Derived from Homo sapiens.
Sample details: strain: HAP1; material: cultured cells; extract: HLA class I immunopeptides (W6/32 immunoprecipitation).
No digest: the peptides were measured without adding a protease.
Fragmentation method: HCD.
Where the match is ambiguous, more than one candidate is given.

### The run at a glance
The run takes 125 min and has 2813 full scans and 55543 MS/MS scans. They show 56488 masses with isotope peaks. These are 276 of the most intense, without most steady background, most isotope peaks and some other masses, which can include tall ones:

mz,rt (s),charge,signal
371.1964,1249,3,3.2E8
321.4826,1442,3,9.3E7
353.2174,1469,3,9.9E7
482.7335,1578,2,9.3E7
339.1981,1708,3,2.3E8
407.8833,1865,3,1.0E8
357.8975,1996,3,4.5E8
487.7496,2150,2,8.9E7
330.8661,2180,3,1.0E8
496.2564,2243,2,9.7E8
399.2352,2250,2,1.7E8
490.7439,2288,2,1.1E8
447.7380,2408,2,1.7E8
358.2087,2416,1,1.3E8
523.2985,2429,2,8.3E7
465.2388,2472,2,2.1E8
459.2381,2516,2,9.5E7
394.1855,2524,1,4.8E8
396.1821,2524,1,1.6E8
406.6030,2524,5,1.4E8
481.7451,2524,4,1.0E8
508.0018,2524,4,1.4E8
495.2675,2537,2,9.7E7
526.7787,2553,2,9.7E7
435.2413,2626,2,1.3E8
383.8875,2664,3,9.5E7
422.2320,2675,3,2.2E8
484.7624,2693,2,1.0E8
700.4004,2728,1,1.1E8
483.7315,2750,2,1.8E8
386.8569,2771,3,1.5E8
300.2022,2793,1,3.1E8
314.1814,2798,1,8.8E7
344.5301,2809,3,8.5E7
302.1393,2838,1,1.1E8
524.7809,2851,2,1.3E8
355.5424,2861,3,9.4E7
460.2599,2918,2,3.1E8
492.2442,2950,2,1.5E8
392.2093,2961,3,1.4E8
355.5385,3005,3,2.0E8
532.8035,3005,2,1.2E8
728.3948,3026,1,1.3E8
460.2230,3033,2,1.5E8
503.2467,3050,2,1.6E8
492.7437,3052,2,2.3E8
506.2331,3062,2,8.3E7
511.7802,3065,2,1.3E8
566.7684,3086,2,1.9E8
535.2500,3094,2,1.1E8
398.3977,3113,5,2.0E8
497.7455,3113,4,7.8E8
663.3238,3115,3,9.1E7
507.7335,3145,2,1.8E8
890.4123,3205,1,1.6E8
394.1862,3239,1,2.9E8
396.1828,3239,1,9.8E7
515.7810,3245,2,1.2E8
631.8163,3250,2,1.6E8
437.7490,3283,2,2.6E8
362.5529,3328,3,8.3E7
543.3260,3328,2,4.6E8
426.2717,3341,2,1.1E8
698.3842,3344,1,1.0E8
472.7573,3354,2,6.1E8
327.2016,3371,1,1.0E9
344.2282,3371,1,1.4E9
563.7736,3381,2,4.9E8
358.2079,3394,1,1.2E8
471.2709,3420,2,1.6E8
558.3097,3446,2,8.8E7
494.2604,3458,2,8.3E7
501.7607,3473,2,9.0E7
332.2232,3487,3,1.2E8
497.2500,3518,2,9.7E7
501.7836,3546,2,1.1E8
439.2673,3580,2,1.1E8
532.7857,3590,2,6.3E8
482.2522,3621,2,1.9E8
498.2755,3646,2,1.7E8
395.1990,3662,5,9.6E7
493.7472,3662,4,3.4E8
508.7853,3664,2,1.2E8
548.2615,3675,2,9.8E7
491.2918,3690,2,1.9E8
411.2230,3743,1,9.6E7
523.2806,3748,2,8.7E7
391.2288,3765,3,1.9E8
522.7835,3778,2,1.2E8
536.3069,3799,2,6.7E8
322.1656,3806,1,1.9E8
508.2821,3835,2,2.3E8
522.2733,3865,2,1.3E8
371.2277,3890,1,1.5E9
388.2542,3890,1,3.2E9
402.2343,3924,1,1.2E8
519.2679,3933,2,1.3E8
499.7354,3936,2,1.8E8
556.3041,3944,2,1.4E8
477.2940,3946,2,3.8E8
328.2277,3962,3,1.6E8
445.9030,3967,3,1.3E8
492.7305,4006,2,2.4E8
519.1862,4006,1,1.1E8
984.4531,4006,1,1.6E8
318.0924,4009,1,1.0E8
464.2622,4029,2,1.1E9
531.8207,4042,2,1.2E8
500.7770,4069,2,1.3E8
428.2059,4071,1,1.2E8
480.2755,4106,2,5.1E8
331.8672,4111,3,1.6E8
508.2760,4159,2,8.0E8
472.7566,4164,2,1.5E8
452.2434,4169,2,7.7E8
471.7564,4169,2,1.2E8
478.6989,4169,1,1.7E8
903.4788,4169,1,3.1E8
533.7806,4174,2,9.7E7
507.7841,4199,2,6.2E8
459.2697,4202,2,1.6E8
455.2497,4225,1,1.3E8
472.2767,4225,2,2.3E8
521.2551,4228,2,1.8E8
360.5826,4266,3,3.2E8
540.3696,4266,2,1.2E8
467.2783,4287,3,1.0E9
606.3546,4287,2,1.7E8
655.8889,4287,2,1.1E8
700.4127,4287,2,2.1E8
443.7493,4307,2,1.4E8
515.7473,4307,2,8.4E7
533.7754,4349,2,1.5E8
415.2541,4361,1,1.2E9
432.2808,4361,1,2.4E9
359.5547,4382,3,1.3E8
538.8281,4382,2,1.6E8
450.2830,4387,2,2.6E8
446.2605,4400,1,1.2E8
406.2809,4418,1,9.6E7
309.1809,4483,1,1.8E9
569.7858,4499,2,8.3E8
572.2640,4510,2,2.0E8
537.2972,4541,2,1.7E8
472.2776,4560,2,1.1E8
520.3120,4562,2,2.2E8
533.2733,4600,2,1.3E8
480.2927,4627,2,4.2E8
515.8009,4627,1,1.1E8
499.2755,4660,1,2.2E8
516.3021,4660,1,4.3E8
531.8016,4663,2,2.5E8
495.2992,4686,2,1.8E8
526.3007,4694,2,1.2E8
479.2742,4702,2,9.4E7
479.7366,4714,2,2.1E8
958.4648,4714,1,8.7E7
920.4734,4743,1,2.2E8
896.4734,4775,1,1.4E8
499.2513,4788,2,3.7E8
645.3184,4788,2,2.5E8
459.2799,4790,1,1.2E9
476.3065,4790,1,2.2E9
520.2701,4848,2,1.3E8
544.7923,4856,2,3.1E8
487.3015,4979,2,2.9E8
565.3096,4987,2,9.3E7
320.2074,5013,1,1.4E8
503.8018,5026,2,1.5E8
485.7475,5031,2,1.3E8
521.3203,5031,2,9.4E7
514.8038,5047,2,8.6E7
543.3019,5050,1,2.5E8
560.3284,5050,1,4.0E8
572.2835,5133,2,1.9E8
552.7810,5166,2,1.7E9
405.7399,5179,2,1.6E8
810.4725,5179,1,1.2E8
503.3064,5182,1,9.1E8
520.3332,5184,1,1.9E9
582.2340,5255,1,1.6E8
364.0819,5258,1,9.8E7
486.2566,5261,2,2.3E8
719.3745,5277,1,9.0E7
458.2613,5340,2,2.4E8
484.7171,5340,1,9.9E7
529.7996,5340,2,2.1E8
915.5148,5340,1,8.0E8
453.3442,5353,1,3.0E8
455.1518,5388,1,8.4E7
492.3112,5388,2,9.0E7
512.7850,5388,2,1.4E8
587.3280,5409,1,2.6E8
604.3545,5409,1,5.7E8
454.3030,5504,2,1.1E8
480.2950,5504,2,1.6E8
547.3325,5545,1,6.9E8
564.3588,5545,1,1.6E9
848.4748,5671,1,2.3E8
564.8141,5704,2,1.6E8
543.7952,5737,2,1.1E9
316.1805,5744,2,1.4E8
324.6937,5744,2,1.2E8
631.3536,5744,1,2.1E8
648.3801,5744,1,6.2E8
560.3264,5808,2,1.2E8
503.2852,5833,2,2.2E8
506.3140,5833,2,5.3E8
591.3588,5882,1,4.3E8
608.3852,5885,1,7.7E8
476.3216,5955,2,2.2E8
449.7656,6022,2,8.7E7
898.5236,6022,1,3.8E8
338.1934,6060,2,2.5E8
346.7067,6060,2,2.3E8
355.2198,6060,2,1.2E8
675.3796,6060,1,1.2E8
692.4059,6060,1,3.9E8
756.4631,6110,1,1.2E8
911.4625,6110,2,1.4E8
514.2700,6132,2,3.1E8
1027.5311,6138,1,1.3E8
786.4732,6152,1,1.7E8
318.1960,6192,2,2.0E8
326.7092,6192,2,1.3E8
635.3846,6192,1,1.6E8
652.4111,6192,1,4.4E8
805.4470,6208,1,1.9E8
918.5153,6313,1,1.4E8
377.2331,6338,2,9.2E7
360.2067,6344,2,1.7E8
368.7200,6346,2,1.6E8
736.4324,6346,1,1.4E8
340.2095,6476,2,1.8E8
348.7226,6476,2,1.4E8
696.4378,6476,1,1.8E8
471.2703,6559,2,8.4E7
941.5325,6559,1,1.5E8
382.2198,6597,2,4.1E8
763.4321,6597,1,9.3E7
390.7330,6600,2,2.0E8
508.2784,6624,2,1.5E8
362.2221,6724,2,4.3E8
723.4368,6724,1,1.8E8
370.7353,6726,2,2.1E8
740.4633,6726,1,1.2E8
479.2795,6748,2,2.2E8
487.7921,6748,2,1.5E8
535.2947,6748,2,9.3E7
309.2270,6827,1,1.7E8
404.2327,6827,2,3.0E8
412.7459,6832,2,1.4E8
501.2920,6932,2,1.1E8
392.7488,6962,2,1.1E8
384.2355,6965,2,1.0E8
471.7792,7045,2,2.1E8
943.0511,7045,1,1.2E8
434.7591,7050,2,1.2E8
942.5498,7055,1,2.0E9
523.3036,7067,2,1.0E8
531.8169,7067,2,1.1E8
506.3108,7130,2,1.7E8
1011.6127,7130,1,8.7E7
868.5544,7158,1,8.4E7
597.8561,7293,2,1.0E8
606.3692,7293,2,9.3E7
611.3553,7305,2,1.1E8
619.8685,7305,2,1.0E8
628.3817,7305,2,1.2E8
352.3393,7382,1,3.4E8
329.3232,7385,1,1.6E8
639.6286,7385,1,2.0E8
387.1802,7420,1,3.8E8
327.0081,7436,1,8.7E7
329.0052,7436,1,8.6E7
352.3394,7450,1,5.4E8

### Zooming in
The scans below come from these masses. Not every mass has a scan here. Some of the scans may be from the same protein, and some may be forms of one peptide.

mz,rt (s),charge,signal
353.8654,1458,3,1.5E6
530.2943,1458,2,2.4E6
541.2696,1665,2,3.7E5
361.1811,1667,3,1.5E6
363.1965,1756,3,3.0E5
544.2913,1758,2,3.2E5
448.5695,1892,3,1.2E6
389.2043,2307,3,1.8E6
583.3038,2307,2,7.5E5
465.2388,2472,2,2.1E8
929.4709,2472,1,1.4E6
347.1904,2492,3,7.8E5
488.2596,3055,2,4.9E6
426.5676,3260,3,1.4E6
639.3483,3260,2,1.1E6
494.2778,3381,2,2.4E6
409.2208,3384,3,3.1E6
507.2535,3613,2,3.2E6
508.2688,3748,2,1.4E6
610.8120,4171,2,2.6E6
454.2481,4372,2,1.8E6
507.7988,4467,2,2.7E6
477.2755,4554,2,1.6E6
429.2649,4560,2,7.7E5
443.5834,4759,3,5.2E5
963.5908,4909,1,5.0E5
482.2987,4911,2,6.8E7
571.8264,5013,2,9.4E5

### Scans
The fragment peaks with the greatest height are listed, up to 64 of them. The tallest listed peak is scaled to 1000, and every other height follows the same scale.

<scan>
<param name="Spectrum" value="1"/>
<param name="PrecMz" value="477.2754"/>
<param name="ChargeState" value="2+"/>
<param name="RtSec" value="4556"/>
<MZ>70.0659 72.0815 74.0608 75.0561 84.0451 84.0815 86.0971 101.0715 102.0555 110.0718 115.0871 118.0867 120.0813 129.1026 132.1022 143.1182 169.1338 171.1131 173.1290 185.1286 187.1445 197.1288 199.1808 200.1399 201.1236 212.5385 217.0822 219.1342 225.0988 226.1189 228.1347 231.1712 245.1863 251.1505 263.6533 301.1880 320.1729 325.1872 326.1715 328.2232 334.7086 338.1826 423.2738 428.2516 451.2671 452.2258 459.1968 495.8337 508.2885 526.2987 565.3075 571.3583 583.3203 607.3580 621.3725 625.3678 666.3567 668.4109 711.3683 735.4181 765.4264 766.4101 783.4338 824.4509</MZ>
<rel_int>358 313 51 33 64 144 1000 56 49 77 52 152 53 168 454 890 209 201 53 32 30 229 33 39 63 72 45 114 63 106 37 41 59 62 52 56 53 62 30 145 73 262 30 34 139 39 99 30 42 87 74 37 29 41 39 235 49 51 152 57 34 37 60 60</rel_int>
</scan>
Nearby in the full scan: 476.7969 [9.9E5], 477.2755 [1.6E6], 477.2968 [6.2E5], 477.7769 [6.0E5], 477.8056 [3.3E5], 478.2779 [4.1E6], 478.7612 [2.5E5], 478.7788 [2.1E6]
Peaks accounted for:
y1: 118.09
y2: 219.13
y5: 583.32
y7: 783.43
b2: 171.11
b5: 508.29
b6: 621.37
b7: 735.42
y2-H2O: 201.12
y4-H2O: 428.25
y5-H2O: 565.31
y7-H2O: 765.43
y7-NH3: 766.41
a2: 143.12
int. SH: 225.10
int. IN: 228.13
int. HI: 251.15
int. LSH-H2O: 320.17
int. LSH: 338.18
int. ILSH: 451.27
int. SHIN: 452.23
imm(V): 72.08
imm(T): 74.06
imm(L/I): 86.10
imm(H): 110.07
Assignment: GILSHINTV (almost certain, 99%)
From: Guanylate cyclase soluble subunit beta-1 (GUCY1B1, Q02153)
Likely co-fragmented peptide: KATPQVPVL (2+, m/z 476.80): y1 132.10, b2 200.14, y2 231.17, b3 301.19, y3 328.22, b5 526.30, b6 625.37

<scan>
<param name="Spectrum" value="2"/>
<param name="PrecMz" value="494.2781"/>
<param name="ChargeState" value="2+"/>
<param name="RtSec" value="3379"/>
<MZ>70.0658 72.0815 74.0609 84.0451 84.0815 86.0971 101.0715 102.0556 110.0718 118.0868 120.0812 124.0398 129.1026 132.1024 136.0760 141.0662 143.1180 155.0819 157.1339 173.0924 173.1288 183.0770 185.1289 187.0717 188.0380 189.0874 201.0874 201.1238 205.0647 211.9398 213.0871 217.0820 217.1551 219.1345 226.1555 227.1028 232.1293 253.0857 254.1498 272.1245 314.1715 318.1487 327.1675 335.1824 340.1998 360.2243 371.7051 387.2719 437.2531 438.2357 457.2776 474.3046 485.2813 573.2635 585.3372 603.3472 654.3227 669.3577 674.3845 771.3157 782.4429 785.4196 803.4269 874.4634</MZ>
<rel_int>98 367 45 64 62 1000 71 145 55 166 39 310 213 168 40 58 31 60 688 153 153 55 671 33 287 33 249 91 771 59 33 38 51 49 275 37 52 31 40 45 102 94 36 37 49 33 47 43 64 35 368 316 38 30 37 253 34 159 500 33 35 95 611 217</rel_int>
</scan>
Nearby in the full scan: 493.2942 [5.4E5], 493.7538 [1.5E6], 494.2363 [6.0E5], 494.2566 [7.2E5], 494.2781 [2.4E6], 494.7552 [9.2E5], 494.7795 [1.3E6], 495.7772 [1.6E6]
Peaks accounted for:
y1: 132.10
y3: 387.27
y4: 474.30
y5: 603.35
y6: 674.38
y7: 803.43
y8: 874.46
b2: 185.13
b3: 314.17
y4-NH3: 457.28
y5-H2O: 585.34
y7-H2O: 785.42
a2: 157.13
int. AE-CO: 173.09
int. AE-H2O: 183.08
int. ES-CO: 189.09
int. AE: 201.09
int. ES: 217.08
int. AEA: 272.12
imm(V): 72.08
imm(E-H2O): 84.05
imm(L/I): 86.10
imm(E): 102.06
Assignment: LAEAESRVL (almost certain, 99%)
From: Cdc42-interacting protein 4 (TRIP10, Q15642)
Likely co-fragmented peptide: GM(+15.99)LPDPKNV (2+, m/z 493.75): y1 118.09, b2 205.06, y2 232.13, b3 318.15, y3 360.22, y6 669.36, y7 782.44

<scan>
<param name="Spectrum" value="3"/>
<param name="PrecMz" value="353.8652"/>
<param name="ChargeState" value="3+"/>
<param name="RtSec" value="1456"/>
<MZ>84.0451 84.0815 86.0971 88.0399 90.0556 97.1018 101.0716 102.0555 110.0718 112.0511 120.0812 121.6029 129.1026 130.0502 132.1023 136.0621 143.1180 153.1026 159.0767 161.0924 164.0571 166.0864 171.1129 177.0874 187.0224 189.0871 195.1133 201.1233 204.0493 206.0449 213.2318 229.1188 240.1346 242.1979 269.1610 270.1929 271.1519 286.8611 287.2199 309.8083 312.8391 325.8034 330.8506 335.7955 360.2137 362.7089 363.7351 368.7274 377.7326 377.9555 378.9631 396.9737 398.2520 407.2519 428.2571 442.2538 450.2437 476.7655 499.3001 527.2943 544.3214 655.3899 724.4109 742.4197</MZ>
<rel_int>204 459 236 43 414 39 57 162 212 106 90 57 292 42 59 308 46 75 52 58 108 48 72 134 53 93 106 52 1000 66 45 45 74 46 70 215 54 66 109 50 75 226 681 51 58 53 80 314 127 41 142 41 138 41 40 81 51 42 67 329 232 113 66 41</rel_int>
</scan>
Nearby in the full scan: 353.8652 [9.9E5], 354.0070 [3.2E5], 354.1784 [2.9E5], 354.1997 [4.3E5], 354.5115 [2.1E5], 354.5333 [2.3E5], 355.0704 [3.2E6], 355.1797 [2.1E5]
Peaks accounted for:
y1: 90.06
y2: 177.09
b2: 270.19
b3: 398.25
b4: 527.29
b5: 655.39
b6++: 377.73
b7++: 442.25
y2-H2O: 159.08
b6-H2O++: 368.73
b8-H2O++: 476.77
a2: 242.20
a4: 499.30
imm(E-H2O): 84.05
imm(K-NH3): 84.08
imm(L/I): 86.10
imm(Q): 101.07
imm(E): 102.06
Assignment: RLQEKVESA (almost certain, 99%)
From: Nuclear cap-binding protein subunit 1 (NCBP1, Q09161)

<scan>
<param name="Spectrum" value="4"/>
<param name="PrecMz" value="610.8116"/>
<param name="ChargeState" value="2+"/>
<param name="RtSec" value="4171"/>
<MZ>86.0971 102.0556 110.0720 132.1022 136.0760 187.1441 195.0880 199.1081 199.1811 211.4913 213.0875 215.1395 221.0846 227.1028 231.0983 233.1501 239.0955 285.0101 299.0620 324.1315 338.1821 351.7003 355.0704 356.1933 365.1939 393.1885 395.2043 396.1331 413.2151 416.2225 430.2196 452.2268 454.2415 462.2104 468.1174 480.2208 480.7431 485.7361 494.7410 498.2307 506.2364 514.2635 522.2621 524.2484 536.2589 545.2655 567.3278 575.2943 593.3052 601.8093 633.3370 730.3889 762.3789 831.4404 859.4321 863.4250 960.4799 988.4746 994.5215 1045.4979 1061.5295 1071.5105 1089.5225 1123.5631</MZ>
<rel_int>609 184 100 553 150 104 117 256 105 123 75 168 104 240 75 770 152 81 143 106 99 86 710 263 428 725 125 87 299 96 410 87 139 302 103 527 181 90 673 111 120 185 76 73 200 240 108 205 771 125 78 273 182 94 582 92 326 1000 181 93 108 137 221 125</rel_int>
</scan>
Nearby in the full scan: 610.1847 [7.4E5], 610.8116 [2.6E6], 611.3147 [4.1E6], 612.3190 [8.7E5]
Peaks accounted for:
y1: 132.10
y2: 233.15
y8: 994.52
y9: 1123.56
b2: 227.10
b4: 454.24
b5: 567.33
b6: 730.39
b7: 859.43
b7++: 430.22
b8: 988.47
b8++: 494.74
b9: 1089.52
b9++: 545.27
y2-H2O: 215.14
b8-H2O++: 485.74
b9-H2O: 1071.51
b9-H2O++: 536.26
a2: 199.11
a7: 831.44
a8: 960.48
a9: 1061.53
precursor-H2O++: 601.81
int. ET-H2O: 213.09
int. ET: 231.10
imm(L/I): 86.10
imm(E): 102.06
imm(Y): 136.08
Assignment: PEARIYEETL (almost certain, 99%)
From: BTB/POZ domain-containing adapter for CUL3-mediated RhoA degradation protein 2 (TNFAIP1, Q13829) (or a close relative)

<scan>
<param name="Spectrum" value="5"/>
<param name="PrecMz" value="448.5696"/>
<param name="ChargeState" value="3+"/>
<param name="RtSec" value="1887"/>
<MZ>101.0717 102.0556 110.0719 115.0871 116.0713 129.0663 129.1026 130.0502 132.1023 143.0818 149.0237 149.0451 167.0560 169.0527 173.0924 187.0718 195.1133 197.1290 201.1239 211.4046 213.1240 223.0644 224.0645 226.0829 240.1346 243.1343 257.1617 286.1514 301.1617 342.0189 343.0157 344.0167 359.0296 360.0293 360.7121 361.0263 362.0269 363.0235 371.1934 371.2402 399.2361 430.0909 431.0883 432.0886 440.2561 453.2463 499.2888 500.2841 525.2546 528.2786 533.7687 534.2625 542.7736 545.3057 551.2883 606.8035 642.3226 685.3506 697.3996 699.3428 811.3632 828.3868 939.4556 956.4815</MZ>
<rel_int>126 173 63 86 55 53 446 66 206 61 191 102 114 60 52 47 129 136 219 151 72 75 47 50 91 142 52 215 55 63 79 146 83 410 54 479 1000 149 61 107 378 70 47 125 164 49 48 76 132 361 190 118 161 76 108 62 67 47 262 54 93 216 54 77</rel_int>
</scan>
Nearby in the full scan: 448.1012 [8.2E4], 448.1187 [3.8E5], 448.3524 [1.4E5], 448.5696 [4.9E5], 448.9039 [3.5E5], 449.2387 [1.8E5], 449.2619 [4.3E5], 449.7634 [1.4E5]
Peaks accounted for:
y1: 132.10
b2: 286.15
b3: 399.24
b4: 528.28
b5: 642.32
b6: 699.34
b7: 828.39
b8: 956.48
b9++: 542.77
b10++: 606.80
y2-NH3: 243.13
y3-NH3: 371.19
y4-NH3: 499.29
y6-NH3: 685.35
b7-NH3: 811.36
b8-NH3: 939.46
b9-H2O++: 533.77
b9-NH3++: 534.26
a3: 371.24
a4: 500.28
imm(Q): 101.07
imm(E): 102.06
Assignment: RELENGEKQQL (almost certain, 99%)
From: Centrosomal protein of 128 kDa (CEP128, Q6ZU80)

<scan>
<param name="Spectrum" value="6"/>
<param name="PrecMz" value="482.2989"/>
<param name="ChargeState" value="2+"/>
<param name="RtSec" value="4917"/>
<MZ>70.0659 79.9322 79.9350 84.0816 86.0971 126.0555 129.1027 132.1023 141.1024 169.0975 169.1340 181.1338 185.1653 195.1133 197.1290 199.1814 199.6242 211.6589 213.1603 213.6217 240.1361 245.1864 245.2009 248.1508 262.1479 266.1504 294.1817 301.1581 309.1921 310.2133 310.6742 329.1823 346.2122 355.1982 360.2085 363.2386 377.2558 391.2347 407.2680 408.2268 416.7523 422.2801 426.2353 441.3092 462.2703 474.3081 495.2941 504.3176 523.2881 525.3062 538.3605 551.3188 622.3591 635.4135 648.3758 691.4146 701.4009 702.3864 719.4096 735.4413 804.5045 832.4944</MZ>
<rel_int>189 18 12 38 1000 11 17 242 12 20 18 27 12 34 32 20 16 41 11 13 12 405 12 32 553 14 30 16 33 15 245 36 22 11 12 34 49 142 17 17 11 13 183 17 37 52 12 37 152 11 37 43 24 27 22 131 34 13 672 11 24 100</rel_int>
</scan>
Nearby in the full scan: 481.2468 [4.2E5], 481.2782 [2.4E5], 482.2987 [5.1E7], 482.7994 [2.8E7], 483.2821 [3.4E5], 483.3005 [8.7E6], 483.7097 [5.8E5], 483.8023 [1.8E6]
Peaks accounted for:
y1: 132.10
y2: 245.19
y4: 441.31
y5: 538.36
y6: 635.41
b3: 329.18
b4: 426.24
b4++: 213.62
b5: 523.29
b5++: 262.15
b6++: 310.67
b7: 719.41
b7++: 360.21
b8: 832.49
b8++: 416.75
b2-H2O: 240.14
b4-H2O: 408.23
b7-H2O: 701.40
b7-NH3: 702.39
a5: 495.29
a7: 691.41
a8: 804.50
int. AP-CO: 141.10
int. AP: 169.10
int. PV-CO: 169.13
int. VL-CO: 185.17
int. PP: 195.11
int. PV: 197.13
int. VL: 213.16
int. APP: 266.15
int. PPV: 294.18
int. PVL: 310.21
int. PPPV: 391.23
int. PPVL: 407.27
int. PPPVL: 504.32
imm(P): 70.07
imm(K-NH3): 84.08
imm(L/I): 86.10
Assignment: KEAPPPVLL (almost certain, 99%)
From: Protein PRRC2A (PRRC2A, P48634)

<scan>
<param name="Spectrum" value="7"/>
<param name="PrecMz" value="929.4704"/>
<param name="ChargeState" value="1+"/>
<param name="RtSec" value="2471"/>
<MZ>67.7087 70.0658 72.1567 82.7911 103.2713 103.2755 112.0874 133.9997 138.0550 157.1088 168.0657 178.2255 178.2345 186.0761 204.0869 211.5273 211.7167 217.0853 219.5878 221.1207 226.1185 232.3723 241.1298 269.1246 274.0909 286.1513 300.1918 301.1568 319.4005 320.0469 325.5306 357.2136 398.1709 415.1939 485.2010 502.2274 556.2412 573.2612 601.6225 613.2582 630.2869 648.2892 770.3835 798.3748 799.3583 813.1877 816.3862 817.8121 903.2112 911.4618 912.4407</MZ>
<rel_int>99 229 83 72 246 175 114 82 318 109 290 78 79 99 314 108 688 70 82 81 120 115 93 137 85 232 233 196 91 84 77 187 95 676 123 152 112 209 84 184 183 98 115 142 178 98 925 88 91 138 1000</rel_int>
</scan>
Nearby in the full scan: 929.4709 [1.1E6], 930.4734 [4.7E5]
Peaks accounted for:
y3: 300.19
y4: 357.21
b2: 217.09
b4: 502.23
b5: 573.26
b6: 630.29
b8: 798.37
b4-NH3: 485.20
b5-NH3: 556.24
b6-NH3: 613.26
a8: 770.38
precursor-H2O: 911.46
precursor-NH3: 912.44
int. GAP: 226.12
int. EER: 415.19
imm(P): 70.07
imm(R-NH3): 112.09
Assignment: SEERAGAPL (highly likely, 95%)
From: T-box transcription factor TBX2 (TBX2, Q13207)

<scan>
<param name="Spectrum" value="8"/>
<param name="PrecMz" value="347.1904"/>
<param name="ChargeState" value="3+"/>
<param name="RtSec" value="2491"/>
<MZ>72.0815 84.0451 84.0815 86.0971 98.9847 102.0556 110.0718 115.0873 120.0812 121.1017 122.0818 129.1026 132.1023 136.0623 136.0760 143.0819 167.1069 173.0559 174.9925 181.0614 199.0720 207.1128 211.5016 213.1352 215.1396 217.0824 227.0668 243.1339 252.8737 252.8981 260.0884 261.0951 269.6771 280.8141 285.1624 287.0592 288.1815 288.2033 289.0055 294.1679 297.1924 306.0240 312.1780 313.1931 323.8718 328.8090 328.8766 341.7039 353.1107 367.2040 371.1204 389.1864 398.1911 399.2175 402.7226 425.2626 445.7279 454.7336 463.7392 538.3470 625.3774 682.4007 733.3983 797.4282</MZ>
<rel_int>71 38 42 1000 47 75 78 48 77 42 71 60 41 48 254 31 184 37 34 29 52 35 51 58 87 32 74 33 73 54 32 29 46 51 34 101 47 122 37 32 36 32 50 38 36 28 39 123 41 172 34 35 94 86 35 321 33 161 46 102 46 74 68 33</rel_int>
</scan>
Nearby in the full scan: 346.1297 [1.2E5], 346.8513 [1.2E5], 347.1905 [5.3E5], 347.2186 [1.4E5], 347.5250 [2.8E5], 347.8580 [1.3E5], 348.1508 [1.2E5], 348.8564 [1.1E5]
Peaks accounted for:
y1: 132.10
y2: 288.20
y3: 425.26
y3++: 213.14
y4: 538.35
y4++: 269.68
y5: 625.38
y5++: 313.19
y6: 682.40
y6++: 341.70
y7: 797.43
y7++: 399.22
y8++: 463.74
b2: 243.13
b8++: 454.73
b8-H2O++: 445.73
a2: 215.14
int. DG: 173.06
int. DGS: 260.09
int. HR: 294.17
imm(E-H2O): 84.05
imm(L/I): 86.10
imm(E): 102.06
imm(H): 110.07
Assignment: IEDGSIHRI (almost certain, 99%)
From: Succinate dehydrogenase [ubiquinone] flavoprotein subunit, mitochondrial (SDHA, P31040)

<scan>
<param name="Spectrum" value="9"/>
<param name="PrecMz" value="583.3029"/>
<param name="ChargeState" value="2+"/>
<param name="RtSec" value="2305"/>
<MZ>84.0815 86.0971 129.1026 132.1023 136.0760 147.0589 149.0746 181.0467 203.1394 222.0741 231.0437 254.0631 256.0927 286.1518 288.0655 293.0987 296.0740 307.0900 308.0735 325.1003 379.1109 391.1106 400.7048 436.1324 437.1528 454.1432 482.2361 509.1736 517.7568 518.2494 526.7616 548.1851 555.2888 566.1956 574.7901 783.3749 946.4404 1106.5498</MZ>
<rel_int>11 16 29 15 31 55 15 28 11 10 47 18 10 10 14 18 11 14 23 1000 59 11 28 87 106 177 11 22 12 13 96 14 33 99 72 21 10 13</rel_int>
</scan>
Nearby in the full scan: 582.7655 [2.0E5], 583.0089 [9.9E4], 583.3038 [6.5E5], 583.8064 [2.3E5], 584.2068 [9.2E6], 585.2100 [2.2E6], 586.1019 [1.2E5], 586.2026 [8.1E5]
Peaks accounted for:
y1: 132.10
y2: 203.14
b2: 286.15
b6++: 400.70
b7++: 482.24
b8++: 517.76
b6-NH3: 783.37
b7-NH3: 946.44
precursor-NH3++: 574.79
imm(L/I): 86.10
imm(Y): 136.08
Assignment: RETRQEYAL (highly likely, 90%)
From: V-type proton ATPase subunit H (ATP6V1H, Q9UI12)

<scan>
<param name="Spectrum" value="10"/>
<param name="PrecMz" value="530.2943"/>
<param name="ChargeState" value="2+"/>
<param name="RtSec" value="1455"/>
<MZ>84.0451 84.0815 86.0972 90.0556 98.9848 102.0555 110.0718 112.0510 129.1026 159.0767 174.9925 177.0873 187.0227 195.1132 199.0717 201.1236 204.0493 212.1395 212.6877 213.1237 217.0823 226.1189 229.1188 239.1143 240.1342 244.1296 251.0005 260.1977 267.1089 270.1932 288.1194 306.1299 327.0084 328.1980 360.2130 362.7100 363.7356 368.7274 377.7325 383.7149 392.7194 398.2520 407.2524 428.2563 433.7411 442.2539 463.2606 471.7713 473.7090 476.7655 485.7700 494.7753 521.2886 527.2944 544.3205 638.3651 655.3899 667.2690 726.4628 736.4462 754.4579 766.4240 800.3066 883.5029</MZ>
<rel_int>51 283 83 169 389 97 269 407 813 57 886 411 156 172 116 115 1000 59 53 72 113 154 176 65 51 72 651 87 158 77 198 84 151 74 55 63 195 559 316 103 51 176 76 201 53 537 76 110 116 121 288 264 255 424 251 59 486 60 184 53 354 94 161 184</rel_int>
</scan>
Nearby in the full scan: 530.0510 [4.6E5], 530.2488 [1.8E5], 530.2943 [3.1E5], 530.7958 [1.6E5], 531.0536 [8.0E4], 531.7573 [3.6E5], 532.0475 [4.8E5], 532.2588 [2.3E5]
The same neutral mass as scan 3, in a different charge state and at about the same time. Shared peaks include scan 3's b2, b3, b4, b5, b6++, b7++, y1 and y2.
Peaks accounted for:
y1: 90.06
y2: 177.09
y3: 306.13
b2: 270.19
b3: 398.25
b4: 527.29
b5: 655.39
b5++: 328.20
b6: 754.46
b6++: 377.73
b7: 883.50
b7++: 442.25
b8++: 485.77
y2-H2O: 159.08
y3-H2O: 288.12
b5-NH3: 638.37
b6-H2O: 736.45
b6-H2O++: 368.73
b7-NH3++: 433.74
b8-H2O++: 476.77
a6: 726.46
precursor-H2O++: 521.29
imm(E-H2O): 84.05
imm(K-NH3): 84.08
imm(L/I): 86.10
imm(E): 102.06
Assignment: RLQEKVESA (almost certain, 99%)
From: Nuclear cap-binding protein subunit 1 (NCBP1, Q09161)

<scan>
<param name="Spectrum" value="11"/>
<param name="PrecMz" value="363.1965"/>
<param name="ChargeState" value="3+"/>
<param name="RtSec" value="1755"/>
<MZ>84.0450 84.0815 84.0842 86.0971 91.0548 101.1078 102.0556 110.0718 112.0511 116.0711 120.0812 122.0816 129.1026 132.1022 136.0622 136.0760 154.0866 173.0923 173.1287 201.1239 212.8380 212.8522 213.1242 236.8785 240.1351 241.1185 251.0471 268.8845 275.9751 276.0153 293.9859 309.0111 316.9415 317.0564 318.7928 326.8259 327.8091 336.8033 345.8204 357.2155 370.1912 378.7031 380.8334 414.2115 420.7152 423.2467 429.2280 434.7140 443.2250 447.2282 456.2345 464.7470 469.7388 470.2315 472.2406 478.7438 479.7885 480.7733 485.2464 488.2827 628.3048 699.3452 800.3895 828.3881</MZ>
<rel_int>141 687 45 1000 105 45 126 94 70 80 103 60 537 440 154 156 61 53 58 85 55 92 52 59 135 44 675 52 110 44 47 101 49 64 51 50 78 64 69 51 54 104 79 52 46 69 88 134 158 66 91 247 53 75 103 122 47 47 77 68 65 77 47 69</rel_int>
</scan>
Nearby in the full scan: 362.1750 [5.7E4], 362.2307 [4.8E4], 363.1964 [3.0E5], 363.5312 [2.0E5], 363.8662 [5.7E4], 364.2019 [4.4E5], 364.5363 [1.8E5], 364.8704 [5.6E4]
Peaks accounted for:
y1: 132.10
y4: 488.28
b3: 357.22
b4: 472.24
b6++: 378.70
b7++: 443.23
b8++: 478.74
b2-H2O: 240.14
b2-NH3: 241.12
b6-NH3++: 370.19
b7-NH3++: 434.71
b8-H2O++: 469.74
b8-NH3++: 470.23
a1: 101.11
int. QRE: 414.21
int. QREA: 485.25
imm(E-H2O): 84.05
imm(K-NH3): 84.08
imm(L/I): 86.10
imm(E): 102.06
Assignment: KEVDQREAL (almost certain, 99%)
From: Cdc42-interacting protein 4 (TRIP10, Q15642)

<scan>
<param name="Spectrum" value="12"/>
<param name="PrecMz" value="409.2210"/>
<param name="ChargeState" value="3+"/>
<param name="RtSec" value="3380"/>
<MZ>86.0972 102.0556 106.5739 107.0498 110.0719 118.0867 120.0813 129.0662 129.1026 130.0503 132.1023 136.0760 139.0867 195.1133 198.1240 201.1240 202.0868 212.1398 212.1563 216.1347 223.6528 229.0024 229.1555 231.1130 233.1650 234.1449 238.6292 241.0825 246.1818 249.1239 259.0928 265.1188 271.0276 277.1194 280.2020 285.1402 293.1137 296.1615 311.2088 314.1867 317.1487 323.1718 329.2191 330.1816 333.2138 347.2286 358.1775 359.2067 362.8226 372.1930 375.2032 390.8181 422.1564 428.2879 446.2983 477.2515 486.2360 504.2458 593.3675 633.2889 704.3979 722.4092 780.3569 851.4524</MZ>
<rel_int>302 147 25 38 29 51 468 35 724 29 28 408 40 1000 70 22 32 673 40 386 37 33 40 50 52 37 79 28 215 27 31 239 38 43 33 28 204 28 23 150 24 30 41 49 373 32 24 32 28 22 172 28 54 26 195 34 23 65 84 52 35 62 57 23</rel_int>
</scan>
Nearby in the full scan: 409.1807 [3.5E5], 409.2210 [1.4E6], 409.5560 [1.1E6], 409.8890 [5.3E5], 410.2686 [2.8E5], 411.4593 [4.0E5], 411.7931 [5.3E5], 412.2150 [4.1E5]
Peaks accounted for:
y1: 118.09
y2: 246.18
y4: 446.30
y4++: 223.65
y5: 593.37
y6: 722.41
b4: 504.25
b5: 633.29
b5++: 317.15
b6: 780.36
y2-NH3: 229.16
y4-H2O: 428.29
y6-H2O: 704.40
b4-H2O: 486.24
int. TVK-H2O: 311.21
int. TVK: 329.22
imm(L/I): 86.10
imm(E): 102.06
imm(F): 120.08
Assignment: M(+15.99)LDKEFTVKV (more likely than not, 70%); else M(+15.99)LDEKFTVKV (less likely, 5%); else something else (less likely, 25%)
The order of two neighbouring residues is in doubt.

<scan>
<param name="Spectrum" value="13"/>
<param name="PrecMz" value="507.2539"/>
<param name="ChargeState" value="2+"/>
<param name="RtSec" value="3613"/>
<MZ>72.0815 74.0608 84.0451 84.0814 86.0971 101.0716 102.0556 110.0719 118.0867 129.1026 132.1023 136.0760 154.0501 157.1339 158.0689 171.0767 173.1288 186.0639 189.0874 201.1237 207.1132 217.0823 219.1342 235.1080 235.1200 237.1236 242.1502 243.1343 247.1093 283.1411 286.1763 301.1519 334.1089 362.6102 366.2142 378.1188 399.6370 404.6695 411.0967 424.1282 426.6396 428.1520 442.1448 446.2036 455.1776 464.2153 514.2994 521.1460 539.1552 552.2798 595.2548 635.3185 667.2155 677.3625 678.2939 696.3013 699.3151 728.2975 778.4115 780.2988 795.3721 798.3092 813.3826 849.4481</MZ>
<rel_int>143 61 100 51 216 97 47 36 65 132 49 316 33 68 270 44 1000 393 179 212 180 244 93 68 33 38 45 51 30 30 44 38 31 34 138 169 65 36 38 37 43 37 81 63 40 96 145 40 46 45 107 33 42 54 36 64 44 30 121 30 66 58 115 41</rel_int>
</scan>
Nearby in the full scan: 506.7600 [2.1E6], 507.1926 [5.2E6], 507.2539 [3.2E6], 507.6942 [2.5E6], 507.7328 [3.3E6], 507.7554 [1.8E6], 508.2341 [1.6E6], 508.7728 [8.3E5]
Peaks accounted for:
y1: 118.09
y2: 219.13
y7: 813.38
b2: 201.12
b7: 795.37
a1: 74.06
a2: 173.13
int. GDK: 301.15
int. GDKY: 464.22
imm(V): 72.08
imm(K-NH3): 84.08
imm(Y): 136.08
Assignment: TVGDKYMTV (more likely than not, 80%); else something else (less likely, 20%)
From: Guanylate cyclase soluble subunit beta-1 (GUCY1B1, Q02153), if the peptide is right

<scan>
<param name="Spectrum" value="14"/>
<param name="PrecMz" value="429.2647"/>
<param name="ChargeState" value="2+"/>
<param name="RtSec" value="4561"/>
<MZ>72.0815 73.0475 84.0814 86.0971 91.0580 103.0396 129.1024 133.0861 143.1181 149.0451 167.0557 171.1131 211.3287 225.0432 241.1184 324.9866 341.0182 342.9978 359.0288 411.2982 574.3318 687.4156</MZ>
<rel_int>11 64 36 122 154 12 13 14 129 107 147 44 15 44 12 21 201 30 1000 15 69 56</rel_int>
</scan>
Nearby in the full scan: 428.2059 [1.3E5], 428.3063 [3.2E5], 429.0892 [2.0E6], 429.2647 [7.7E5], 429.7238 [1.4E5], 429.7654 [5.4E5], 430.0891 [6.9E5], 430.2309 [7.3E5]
Peaks accounted for:
y6: 574.33
y7: 687.42
b2: 171.11
a2: 143.12
imm(L/I): 86.10
Assignment: GLLSRLGAA (highly likely, 90%)
From: Integrin alpha-6 (ITGA6, P23229)

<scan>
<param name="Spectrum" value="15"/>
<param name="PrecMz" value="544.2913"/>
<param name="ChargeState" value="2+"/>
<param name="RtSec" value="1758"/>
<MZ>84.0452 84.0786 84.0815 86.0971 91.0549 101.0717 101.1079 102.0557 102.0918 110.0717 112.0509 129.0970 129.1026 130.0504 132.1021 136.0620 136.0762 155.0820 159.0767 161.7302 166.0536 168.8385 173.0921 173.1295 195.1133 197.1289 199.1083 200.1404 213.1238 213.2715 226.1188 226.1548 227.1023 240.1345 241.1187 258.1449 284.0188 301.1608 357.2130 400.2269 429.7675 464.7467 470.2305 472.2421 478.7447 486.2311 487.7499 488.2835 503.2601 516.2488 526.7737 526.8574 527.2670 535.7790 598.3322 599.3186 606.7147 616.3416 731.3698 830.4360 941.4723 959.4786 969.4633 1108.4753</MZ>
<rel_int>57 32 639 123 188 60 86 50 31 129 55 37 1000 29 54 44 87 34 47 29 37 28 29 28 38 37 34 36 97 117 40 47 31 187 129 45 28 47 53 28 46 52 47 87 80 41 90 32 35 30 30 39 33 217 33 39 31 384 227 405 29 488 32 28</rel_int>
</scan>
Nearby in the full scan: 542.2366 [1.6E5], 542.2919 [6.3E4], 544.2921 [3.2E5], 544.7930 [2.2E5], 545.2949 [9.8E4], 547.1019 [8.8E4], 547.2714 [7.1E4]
Same neutral mass as scan 11, at another charge and at about the same time. Recurring here: scan 11's b3, b4, b8++, y1 and y4.
Peaks accounted for:
y1: 132.10
y4: 488.28
y5: 616.34
y6: 731.37
y7: 830.44
y8: 959.48
b2: 258.14
b3: 357.21
b4: 472.24
b8++: 478.74
y5-H2O: 598.33
y5-NH3: 599.32
y8-H2O: 941.47
b2-H2O: 240.13
b2-NH3: 241.12
b8-NH3++: 470.23
a1: 101.11
precursor-NH3++: 535.78
imm(E-H2O): 84.05
imm(K-NH3): 84.08
imm(L/I): 86.10
imm(Q): 101.07
imm(E): 102.06
Assignment: KEVDQREAL (almost certain, 99%)
From: Cdc42-interacting protein 4 (TRIP10, Q15642)

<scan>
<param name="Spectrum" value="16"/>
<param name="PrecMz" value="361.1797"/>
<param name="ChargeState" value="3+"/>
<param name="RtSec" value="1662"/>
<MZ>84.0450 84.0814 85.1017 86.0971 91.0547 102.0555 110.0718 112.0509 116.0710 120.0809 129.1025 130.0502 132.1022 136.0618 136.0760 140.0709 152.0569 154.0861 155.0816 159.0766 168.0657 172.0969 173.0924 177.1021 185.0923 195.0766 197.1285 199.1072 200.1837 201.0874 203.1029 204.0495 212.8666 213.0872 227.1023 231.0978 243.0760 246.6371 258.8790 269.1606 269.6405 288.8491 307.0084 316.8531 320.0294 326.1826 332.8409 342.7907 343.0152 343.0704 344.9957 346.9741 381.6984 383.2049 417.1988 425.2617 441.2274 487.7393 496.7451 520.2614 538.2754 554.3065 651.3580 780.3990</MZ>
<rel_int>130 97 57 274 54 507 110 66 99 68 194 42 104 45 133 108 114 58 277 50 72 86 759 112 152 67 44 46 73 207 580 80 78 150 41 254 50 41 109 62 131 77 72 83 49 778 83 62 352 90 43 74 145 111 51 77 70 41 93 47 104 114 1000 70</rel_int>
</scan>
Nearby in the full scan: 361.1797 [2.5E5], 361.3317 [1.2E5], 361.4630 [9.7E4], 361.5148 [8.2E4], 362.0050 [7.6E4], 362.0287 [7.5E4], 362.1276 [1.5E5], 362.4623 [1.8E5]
Peaks accounted for:
y1: 132.10
y2: 269.16
y3: 425.26
y4: 554.31
y5: 651.36
y5++: 326.18
y6: 780.40
y7++: 441.23
b2: 201.09
y6-H2O++: 381.70
y8-H2O++: 496.75
a2: 173.09
int. EP-CO: 199.11
int. ET-CO: 203.10
int. ET-H2O: 213.09
int. EP: 227.10
int. ET: 231.10
int. PER: 383.20
int. PERH: 520.26
imm(E-H2O): 84.05
imm(L/I): 86.10
imm(E): 102.06
imm(H): 110.07
Assignment: AETEPERHL (almost certain, 99%)
From: Homeobox protein Nkx-3.1 (NKX3-1, Q99801)

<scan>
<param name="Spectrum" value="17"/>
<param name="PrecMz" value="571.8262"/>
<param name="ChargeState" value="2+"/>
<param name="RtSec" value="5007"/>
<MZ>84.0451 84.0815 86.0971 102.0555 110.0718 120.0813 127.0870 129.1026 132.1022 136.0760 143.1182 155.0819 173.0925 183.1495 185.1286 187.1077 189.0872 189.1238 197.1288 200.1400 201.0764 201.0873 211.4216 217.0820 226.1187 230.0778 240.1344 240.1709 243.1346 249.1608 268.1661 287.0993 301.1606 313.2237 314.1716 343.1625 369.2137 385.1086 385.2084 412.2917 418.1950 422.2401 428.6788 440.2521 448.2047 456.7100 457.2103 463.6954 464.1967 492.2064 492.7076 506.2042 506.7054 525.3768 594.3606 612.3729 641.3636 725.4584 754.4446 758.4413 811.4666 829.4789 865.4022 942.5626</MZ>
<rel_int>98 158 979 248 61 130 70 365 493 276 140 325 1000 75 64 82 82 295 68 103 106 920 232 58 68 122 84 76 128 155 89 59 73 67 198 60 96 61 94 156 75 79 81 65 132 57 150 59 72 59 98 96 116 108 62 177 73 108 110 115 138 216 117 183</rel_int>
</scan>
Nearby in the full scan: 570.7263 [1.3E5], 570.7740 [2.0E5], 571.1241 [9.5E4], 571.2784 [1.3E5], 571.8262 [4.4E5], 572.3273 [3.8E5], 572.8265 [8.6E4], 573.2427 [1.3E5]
Peaks accounted for:
y1: 132.10
y2: 189.12
y4: 418.20
y7: 758.44
y8: 829.48
y9: 942.56
b2: 201.09
b3: 314.17
b4: 385.21
b6: 612.37
b7: 725.46
y8-H2O: 811.47
b6-H2O: 594.36
a2: 173.09
int. LA: 185.13
int. AK: 200.14
int. ND: 230.08
int. EL: 243.13
int. NDG: 287.10
int. LAK: 313.22
int. IND: 343.16
int. LAKV: 412.29
imm(E-H2O): 84.05
imm(K-NH3): 84.08
imm(L/I): 86.10
imm(E): 102.06
Assignment: AELAKVINDGL (almost certain, 99%)
From: La-related protein 1 (LARP1, Q6PKG0)

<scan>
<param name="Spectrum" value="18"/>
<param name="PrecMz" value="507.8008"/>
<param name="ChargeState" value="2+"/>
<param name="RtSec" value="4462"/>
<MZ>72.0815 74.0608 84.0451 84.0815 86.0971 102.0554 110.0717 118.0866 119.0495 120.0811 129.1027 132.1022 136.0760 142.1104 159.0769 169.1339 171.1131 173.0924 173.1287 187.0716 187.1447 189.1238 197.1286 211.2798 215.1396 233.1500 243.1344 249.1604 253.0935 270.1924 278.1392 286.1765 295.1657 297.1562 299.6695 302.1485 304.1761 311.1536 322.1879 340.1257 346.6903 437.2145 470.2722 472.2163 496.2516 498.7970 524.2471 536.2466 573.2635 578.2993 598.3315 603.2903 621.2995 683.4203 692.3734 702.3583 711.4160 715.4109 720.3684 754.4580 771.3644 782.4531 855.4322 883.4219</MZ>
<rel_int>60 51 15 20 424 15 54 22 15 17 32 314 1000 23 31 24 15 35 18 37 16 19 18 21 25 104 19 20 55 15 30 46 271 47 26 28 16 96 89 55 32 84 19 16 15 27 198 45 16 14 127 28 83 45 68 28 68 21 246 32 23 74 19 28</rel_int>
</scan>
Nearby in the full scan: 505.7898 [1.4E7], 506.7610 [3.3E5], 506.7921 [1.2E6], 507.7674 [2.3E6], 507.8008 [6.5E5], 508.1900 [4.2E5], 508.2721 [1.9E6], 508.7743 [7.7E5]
Peaks accounted for:
y1: 132.10
y2: 233.15
b2: 270.19
b4: 470.27
b5: 598.33
b5++: 299.67
b6: 711.42
b7: 782.45
y2-H2O: 215.14
y3-H2O: 286.18
a6: 683.42
a7: 754.46
precursor-H2O++: 498.80
imm(T): 74.06
imm(E-H2O): 84.05
imm(L/I): 86.10
imm(E): 102.06
Assignment: RLAEQIATL (almost certain, 99%)
From: Syntaxin-binding protein 1 (STXBP1, P61764)

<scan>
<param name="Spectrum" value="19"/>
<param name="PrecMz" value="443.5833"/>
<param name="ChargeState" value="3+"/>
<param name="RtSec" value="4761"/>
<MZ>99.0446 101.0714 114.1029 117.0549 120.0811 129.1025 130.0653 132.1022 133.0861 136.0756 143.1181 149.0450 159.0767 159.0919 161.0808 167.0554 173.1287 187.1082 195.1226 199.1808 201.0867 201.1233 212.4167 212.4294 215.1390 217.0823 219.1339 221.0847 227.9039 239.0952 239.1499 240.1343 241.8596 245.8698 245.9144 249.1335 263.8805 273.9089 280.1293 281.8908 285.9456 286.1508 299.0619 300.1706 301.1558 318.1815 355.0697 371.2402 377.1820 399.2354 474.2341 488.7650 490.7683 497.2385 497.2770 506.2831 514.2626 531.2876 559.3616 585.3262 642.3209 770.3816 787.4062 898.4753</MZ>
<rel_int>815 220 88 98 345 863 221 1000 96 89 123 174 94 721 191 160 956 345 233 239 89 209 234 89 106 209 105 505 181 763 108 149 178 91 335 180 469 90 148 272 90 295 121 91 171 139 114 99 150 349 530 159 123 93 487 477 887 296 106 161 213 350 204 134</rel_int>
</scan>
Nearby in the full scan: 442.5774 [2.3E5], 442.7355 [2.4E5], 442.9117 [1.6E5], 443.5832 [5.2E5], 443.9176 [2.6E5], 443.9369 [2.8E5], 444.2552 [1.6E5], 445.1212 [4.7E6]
Peaks accounted for:
y1: 132.10
y2: 318.18
y4: 559.36
b2: 286.15
b3: 399.24
b4: 514.26
b5: 642.32
b6: 770.38
b7: 898.48
b8++: 506.28
y2-H2O: 300.17
b4-NH3: 497.24
b6-NH3++: 377.18
b8-H2O++: 497.28
a3: 371.24
imm(Q): 101.07
imm(W): 159.09
Assignment: RELDQQKLWL (almost certain, 99%)
From: Transcription factor E2F5 (E2F5, Q15329)

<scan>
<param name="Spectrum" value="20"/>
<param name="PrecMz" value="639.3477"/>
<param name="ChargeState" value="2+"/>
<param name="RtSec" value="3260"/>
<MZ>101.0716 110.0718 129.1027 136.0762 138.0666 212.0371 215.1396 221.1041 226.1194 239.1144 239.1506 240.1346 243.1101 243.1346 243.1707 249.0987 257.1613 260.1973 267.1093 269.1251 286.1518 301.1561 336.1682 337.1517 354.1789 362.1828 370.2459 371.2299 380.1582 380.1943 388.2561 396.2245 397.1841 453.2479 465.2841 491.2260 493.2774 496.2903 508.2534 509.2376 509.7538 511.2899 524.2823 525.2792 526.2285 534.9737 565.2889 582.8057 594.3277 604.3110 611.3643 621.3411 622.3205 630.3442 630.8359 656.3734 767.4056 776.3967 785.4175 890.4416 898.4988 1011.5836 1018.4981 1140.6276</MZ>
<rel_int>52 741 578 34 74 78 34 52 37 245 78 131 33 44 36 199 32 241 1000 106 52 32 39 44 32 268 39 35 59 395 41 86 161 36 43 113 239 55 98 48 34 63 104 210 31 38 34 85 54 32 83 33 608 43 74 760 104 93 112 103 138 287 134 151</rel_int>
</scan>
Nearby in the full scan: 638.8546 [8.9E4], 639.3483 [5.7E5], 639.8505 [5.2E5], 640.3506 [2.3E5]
Peaks accounted for:
y2: 260.20
y3: 388.26
y6: 656.37
y7: 785.42
y8: 898.50
y9: 1011.58
y10: 1140.63
b2: 267.11
b3: 380.19
b4: 493.28
b5: 622.32
b7: 776.40
b8: 890.44
b9: 1018.50
b9++: 509.75
y2-NH3: 243.17
y3-H2O: 370.25
y3-NH3: 371.23
y7-H2O: 767.41
b2-H2O: 249.10
b3-H2O: 362.18
b5-H2O: 604.31
b10-NH3++: 565.29
a2: 239.11
a4: 465.28
a5: 594.33
precursor-H2O++: 630.34
precursor-NH3++: 630.84
int. EI-CO: 215.14
int. NQ: 243.11
int. EI: 243.13
int. QK: 257.16
int. PGN: 269.13
int. PGNQ: 397.18
int. PGNQK: 525.28
imm(Q): 101.07
imm(H): 110.07
Assignment: HEIIEPGNQKL (almost certain, 99%)
From: Centrosome-associated protein ALMS1 (ALMS1, Q8TCU4)

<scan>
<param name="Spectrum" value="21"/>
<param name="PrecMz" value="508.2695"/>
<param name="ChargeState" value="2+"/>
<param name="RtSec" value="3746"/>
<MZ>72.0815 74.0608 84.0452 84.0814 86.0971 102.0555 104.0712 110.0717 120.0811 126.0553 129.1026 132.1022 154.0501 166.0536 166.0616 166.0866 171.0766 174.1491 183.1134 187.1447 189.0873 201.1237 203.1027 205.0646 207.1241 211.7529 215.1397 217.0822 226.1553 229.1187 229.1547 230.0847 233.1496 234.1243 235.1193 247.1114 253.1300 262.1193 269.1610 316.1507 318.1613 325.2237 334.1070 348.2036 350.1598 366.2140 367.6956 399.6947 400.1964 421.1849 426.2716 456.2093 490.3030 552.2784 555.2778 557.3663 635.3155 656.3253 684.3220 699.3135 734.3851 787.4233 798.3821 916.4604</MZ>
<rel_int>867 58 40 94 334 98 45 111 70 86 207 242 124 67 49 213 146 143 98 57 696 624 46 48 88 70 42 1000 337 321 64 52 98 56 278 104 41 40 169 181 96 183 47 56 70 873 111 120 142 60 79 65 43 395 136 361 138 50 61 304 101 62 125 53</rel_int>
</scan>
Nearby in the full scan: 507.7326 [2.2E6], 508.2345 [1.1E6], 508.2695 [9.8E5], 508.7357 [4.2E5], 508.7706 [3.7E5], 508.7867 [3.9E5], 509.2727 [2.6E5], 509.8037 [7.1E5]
Peaks accounted for:
y1: 132.10
y2: 233.15
y5: 557.37
y7: 787.42
y8: 916.46
b2: 229.12
b6: 684.32
y2-H2O: 215.14
a2: 201.12
a3: 316.15
a6: 656.33
int. PKV: 325.22
int. PKVT: 426.27
int. DDPK: 456.21
imm(V): 72.08
imm(T): 74.06
imm(E-H2O): 84.05
imm(K-NH3): 84.08
imm(L/I): 86.10
imm(E): 102.06
Assignment: VEDDPKVTL (almost certain, 99%)
From: T-box transcription factor TBX2 (TBX2, Q13207)
Likely co-fragmented peptide: SEVM(+15.99)GEPHL (2+, m/z 507.73): b2 217.08, y2 269.16, y3 366.21, y5 552.28, y6 699.31, y7 798.38

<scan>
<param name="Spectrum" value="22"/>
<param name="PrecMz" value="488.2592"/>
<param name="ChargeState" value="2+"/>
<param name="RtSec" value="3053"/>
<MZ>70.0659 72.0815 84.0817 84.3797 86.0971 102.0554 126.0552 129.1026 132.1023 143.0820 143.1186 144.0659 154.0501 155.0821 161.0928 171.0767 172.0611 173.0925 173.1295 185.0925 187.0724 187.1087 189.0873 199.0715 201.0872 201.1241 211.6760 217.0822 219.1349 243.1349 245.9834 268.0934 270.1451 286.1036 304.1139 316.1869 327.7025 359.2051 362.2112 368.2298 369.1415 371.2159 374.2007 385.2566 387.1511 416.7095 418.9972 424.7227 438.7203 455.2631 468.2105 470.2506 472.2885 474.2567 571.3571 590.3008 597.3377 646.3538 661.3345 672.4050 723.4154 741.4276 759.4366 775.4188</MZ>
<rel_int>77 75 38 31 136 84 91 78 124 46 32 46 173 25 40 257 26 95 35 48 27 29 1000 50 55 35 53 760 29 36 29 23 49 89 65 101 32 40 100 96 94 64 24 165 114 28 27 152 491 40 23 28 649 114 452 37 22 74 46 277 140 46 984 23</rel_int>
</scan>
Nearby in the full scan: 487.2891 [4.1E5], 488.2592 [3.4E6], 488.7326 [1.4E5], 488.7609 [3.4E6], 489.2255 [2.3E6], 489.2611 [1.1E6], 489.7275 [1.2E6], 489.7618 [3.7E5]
Peaks accounted for:
y1: 132.10
y3: 385.26
y4: 472.29
y5: 571.36
y6: 672.41
y7: 759.44
b2: 217.08
b3: 304.11
y3-NH3: 368.23
y4-NH3: 455.26
y6-H2O++: 327.70
y7-H2O: 741.43
y7-H2O++: 371.22
b2-H2O: 199.07
b3-H2O: 286.10
b4-H2O: 387.15
a2: 189.09
int. TV-CO: 173.13
int. SP: 185.09
int. VS: 187.11
int. TV: 201.12
imm(P): 70.07
imm(V): 72.08
imm(L/I): 86.10
imm(E): 102.06
Assignment: SESTVSPRL (almost certain, 99%)
From: SH2 domain-containing adapter protein B (SHB, Q15464)

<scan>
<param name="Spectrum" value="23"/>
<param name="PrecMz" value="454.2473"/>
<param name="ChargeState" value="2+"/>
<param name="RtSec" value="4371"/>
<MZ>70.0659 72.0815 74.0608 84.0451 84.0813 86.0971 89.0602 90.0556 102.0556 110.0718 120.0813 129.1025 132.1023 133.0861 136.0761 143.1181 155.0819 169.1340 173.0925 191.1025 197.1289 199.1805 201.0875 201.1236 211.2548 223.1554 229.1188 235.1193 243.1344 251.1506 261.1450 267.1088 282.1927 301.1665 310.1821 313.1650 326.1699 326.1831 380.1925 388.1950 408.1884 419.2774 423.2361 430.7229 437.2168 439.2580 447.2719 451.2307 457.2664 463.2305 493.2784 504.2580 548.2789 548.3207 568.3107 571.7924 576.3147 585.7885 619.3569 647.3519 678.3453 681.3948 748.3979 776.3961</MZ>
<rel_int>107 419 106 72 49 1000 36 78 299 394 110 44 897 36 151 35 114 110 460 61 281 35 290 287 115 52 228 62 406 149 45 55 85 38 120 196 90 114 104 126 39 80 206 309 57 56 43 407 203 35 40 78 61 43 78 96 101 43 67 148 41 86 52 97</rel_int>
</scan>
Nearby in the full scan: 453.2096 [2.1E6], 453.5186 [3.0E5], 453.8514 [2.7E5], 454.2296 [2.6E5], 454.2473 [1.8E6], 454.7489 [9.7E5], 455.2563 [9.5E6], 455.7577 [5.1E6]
Peaks accounted for:
y1: 132.10
y2: 261.15
y4: 457.27
b2: 201.09
b4: 451.23
b5: 548.28
b6: 647.35
b7: 776.40
y2-H2O: 243.13
y4-H2O: 439.26
y5-H2O: 576.31
a2: 173.09
a4: 423.24
a6: 619.36
a7: 748.40
int. PV-CO: 169.13
int. PV: 197.13
int. VE-CO: 201.12
int. LH-CO: 223.16
int. VE: 229.12
int. HP: 235.12
int. LH: 251.15
int. PVE: 326.17
int. ELH: 380.19
int. LHPV: 447.27
int. HPVE: 463.23
imm(P): 70.07
imm(V): 72.08
imm(E-H2O): 84.05
imm(L/I): 86.10
imm(E): 102.06
imm(H): 110.07
Assignment: AELHPVEL (almost certain, 98%)
From: Protein PRRC2A (PRRC2A, P48634)

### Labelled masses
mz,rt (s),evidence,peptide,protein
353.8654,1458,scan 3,RLQEKVESA,NCBP1
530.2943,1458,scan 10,RLQEKVESA,NCBP1
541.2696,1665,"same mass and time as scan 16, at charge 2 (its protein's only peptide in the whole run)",AETEPERHL,NKX3-1 (rests on one peptide)
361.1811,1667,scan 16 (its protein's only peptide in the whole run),AETEPERHL,NKX3-1 (rests on one peptide)
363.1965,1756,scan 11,KEVDQREAL,TRIP10
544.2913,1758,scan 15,KEVDQREAL,TRIP10
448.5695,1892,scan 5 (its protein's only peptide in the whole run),RELENGEKQQL,CEP128 (rests on one peptide)
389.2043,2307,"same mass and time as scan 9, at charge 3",RETRQEYAL,ATP6V1H
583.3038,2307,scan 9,RETRQEYAL,ATP6V1H
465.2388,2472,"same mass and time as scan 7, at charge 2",SEERAGAPL,TBX2
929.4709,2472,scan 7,SEERAGAPL,TBX2
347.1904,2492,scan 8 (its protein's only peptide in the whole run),IEDGSIHRI,SDHA (rests on one peptide)
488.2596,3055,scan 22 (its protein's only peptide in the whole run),SESTVSPRL,SHB (rests on one peptide)
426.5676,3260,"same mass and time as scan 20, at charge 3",HEIIEPGNQKL,ALMS1
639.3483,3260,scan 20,HEIIEPGNQKL,ALMS1
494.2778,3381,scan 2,LAEAESRVL,TRIP10
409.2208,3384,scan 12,M(+15.99)LDKEFTVKV (uncertain),-
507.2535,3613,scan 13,TVGDKYMTV (uncertain),"GUCY1B1, if the peptide is right"
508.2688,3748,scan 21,VEDDPKVTL,TBX2
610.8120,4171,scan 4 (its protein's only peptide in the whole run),PEARIYEETL,TNFAIP1 (or a close relative) (rests on one peptide)
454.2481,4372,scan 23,AELHPVEL,PRRC2A
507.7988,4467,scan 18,RLAEQIATL,STXBP1
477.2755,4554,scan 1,GILSHINTV,GUCY1B1
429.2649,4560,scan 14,GLLSRLGAA,ITGA6
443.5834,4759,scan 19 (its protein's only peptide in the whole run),RELDQQKLWL,E2F5 (rests on one peptide)
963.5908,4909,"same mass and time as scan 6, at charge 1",KEAPPPVLL,PRRC2A
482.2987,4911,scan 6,KEAPPPVLL,PRRC2A
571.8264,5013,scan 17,AELAKVINDGL,LARP1

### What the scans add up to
- Scans 2, 11 and 15: 2 peptides of Cdc42-interacting protein 4 (TRIP10, Q15642). These scans cover residues 416-424 and 468-476 of its 601 residues.
- Scans 6 and 23: 2 peptides of Protein PRRC2A (PRRC2A, P48634). These scans cover residues 1338-1346 and 2048-2055 of its 2157 residues.
- Scans 7 and 21: 2 peptides of T-box transcription factor TBX2 (TBX2, Q13207). These scans cover residues 101-109 and 368-376 of its 712 residues.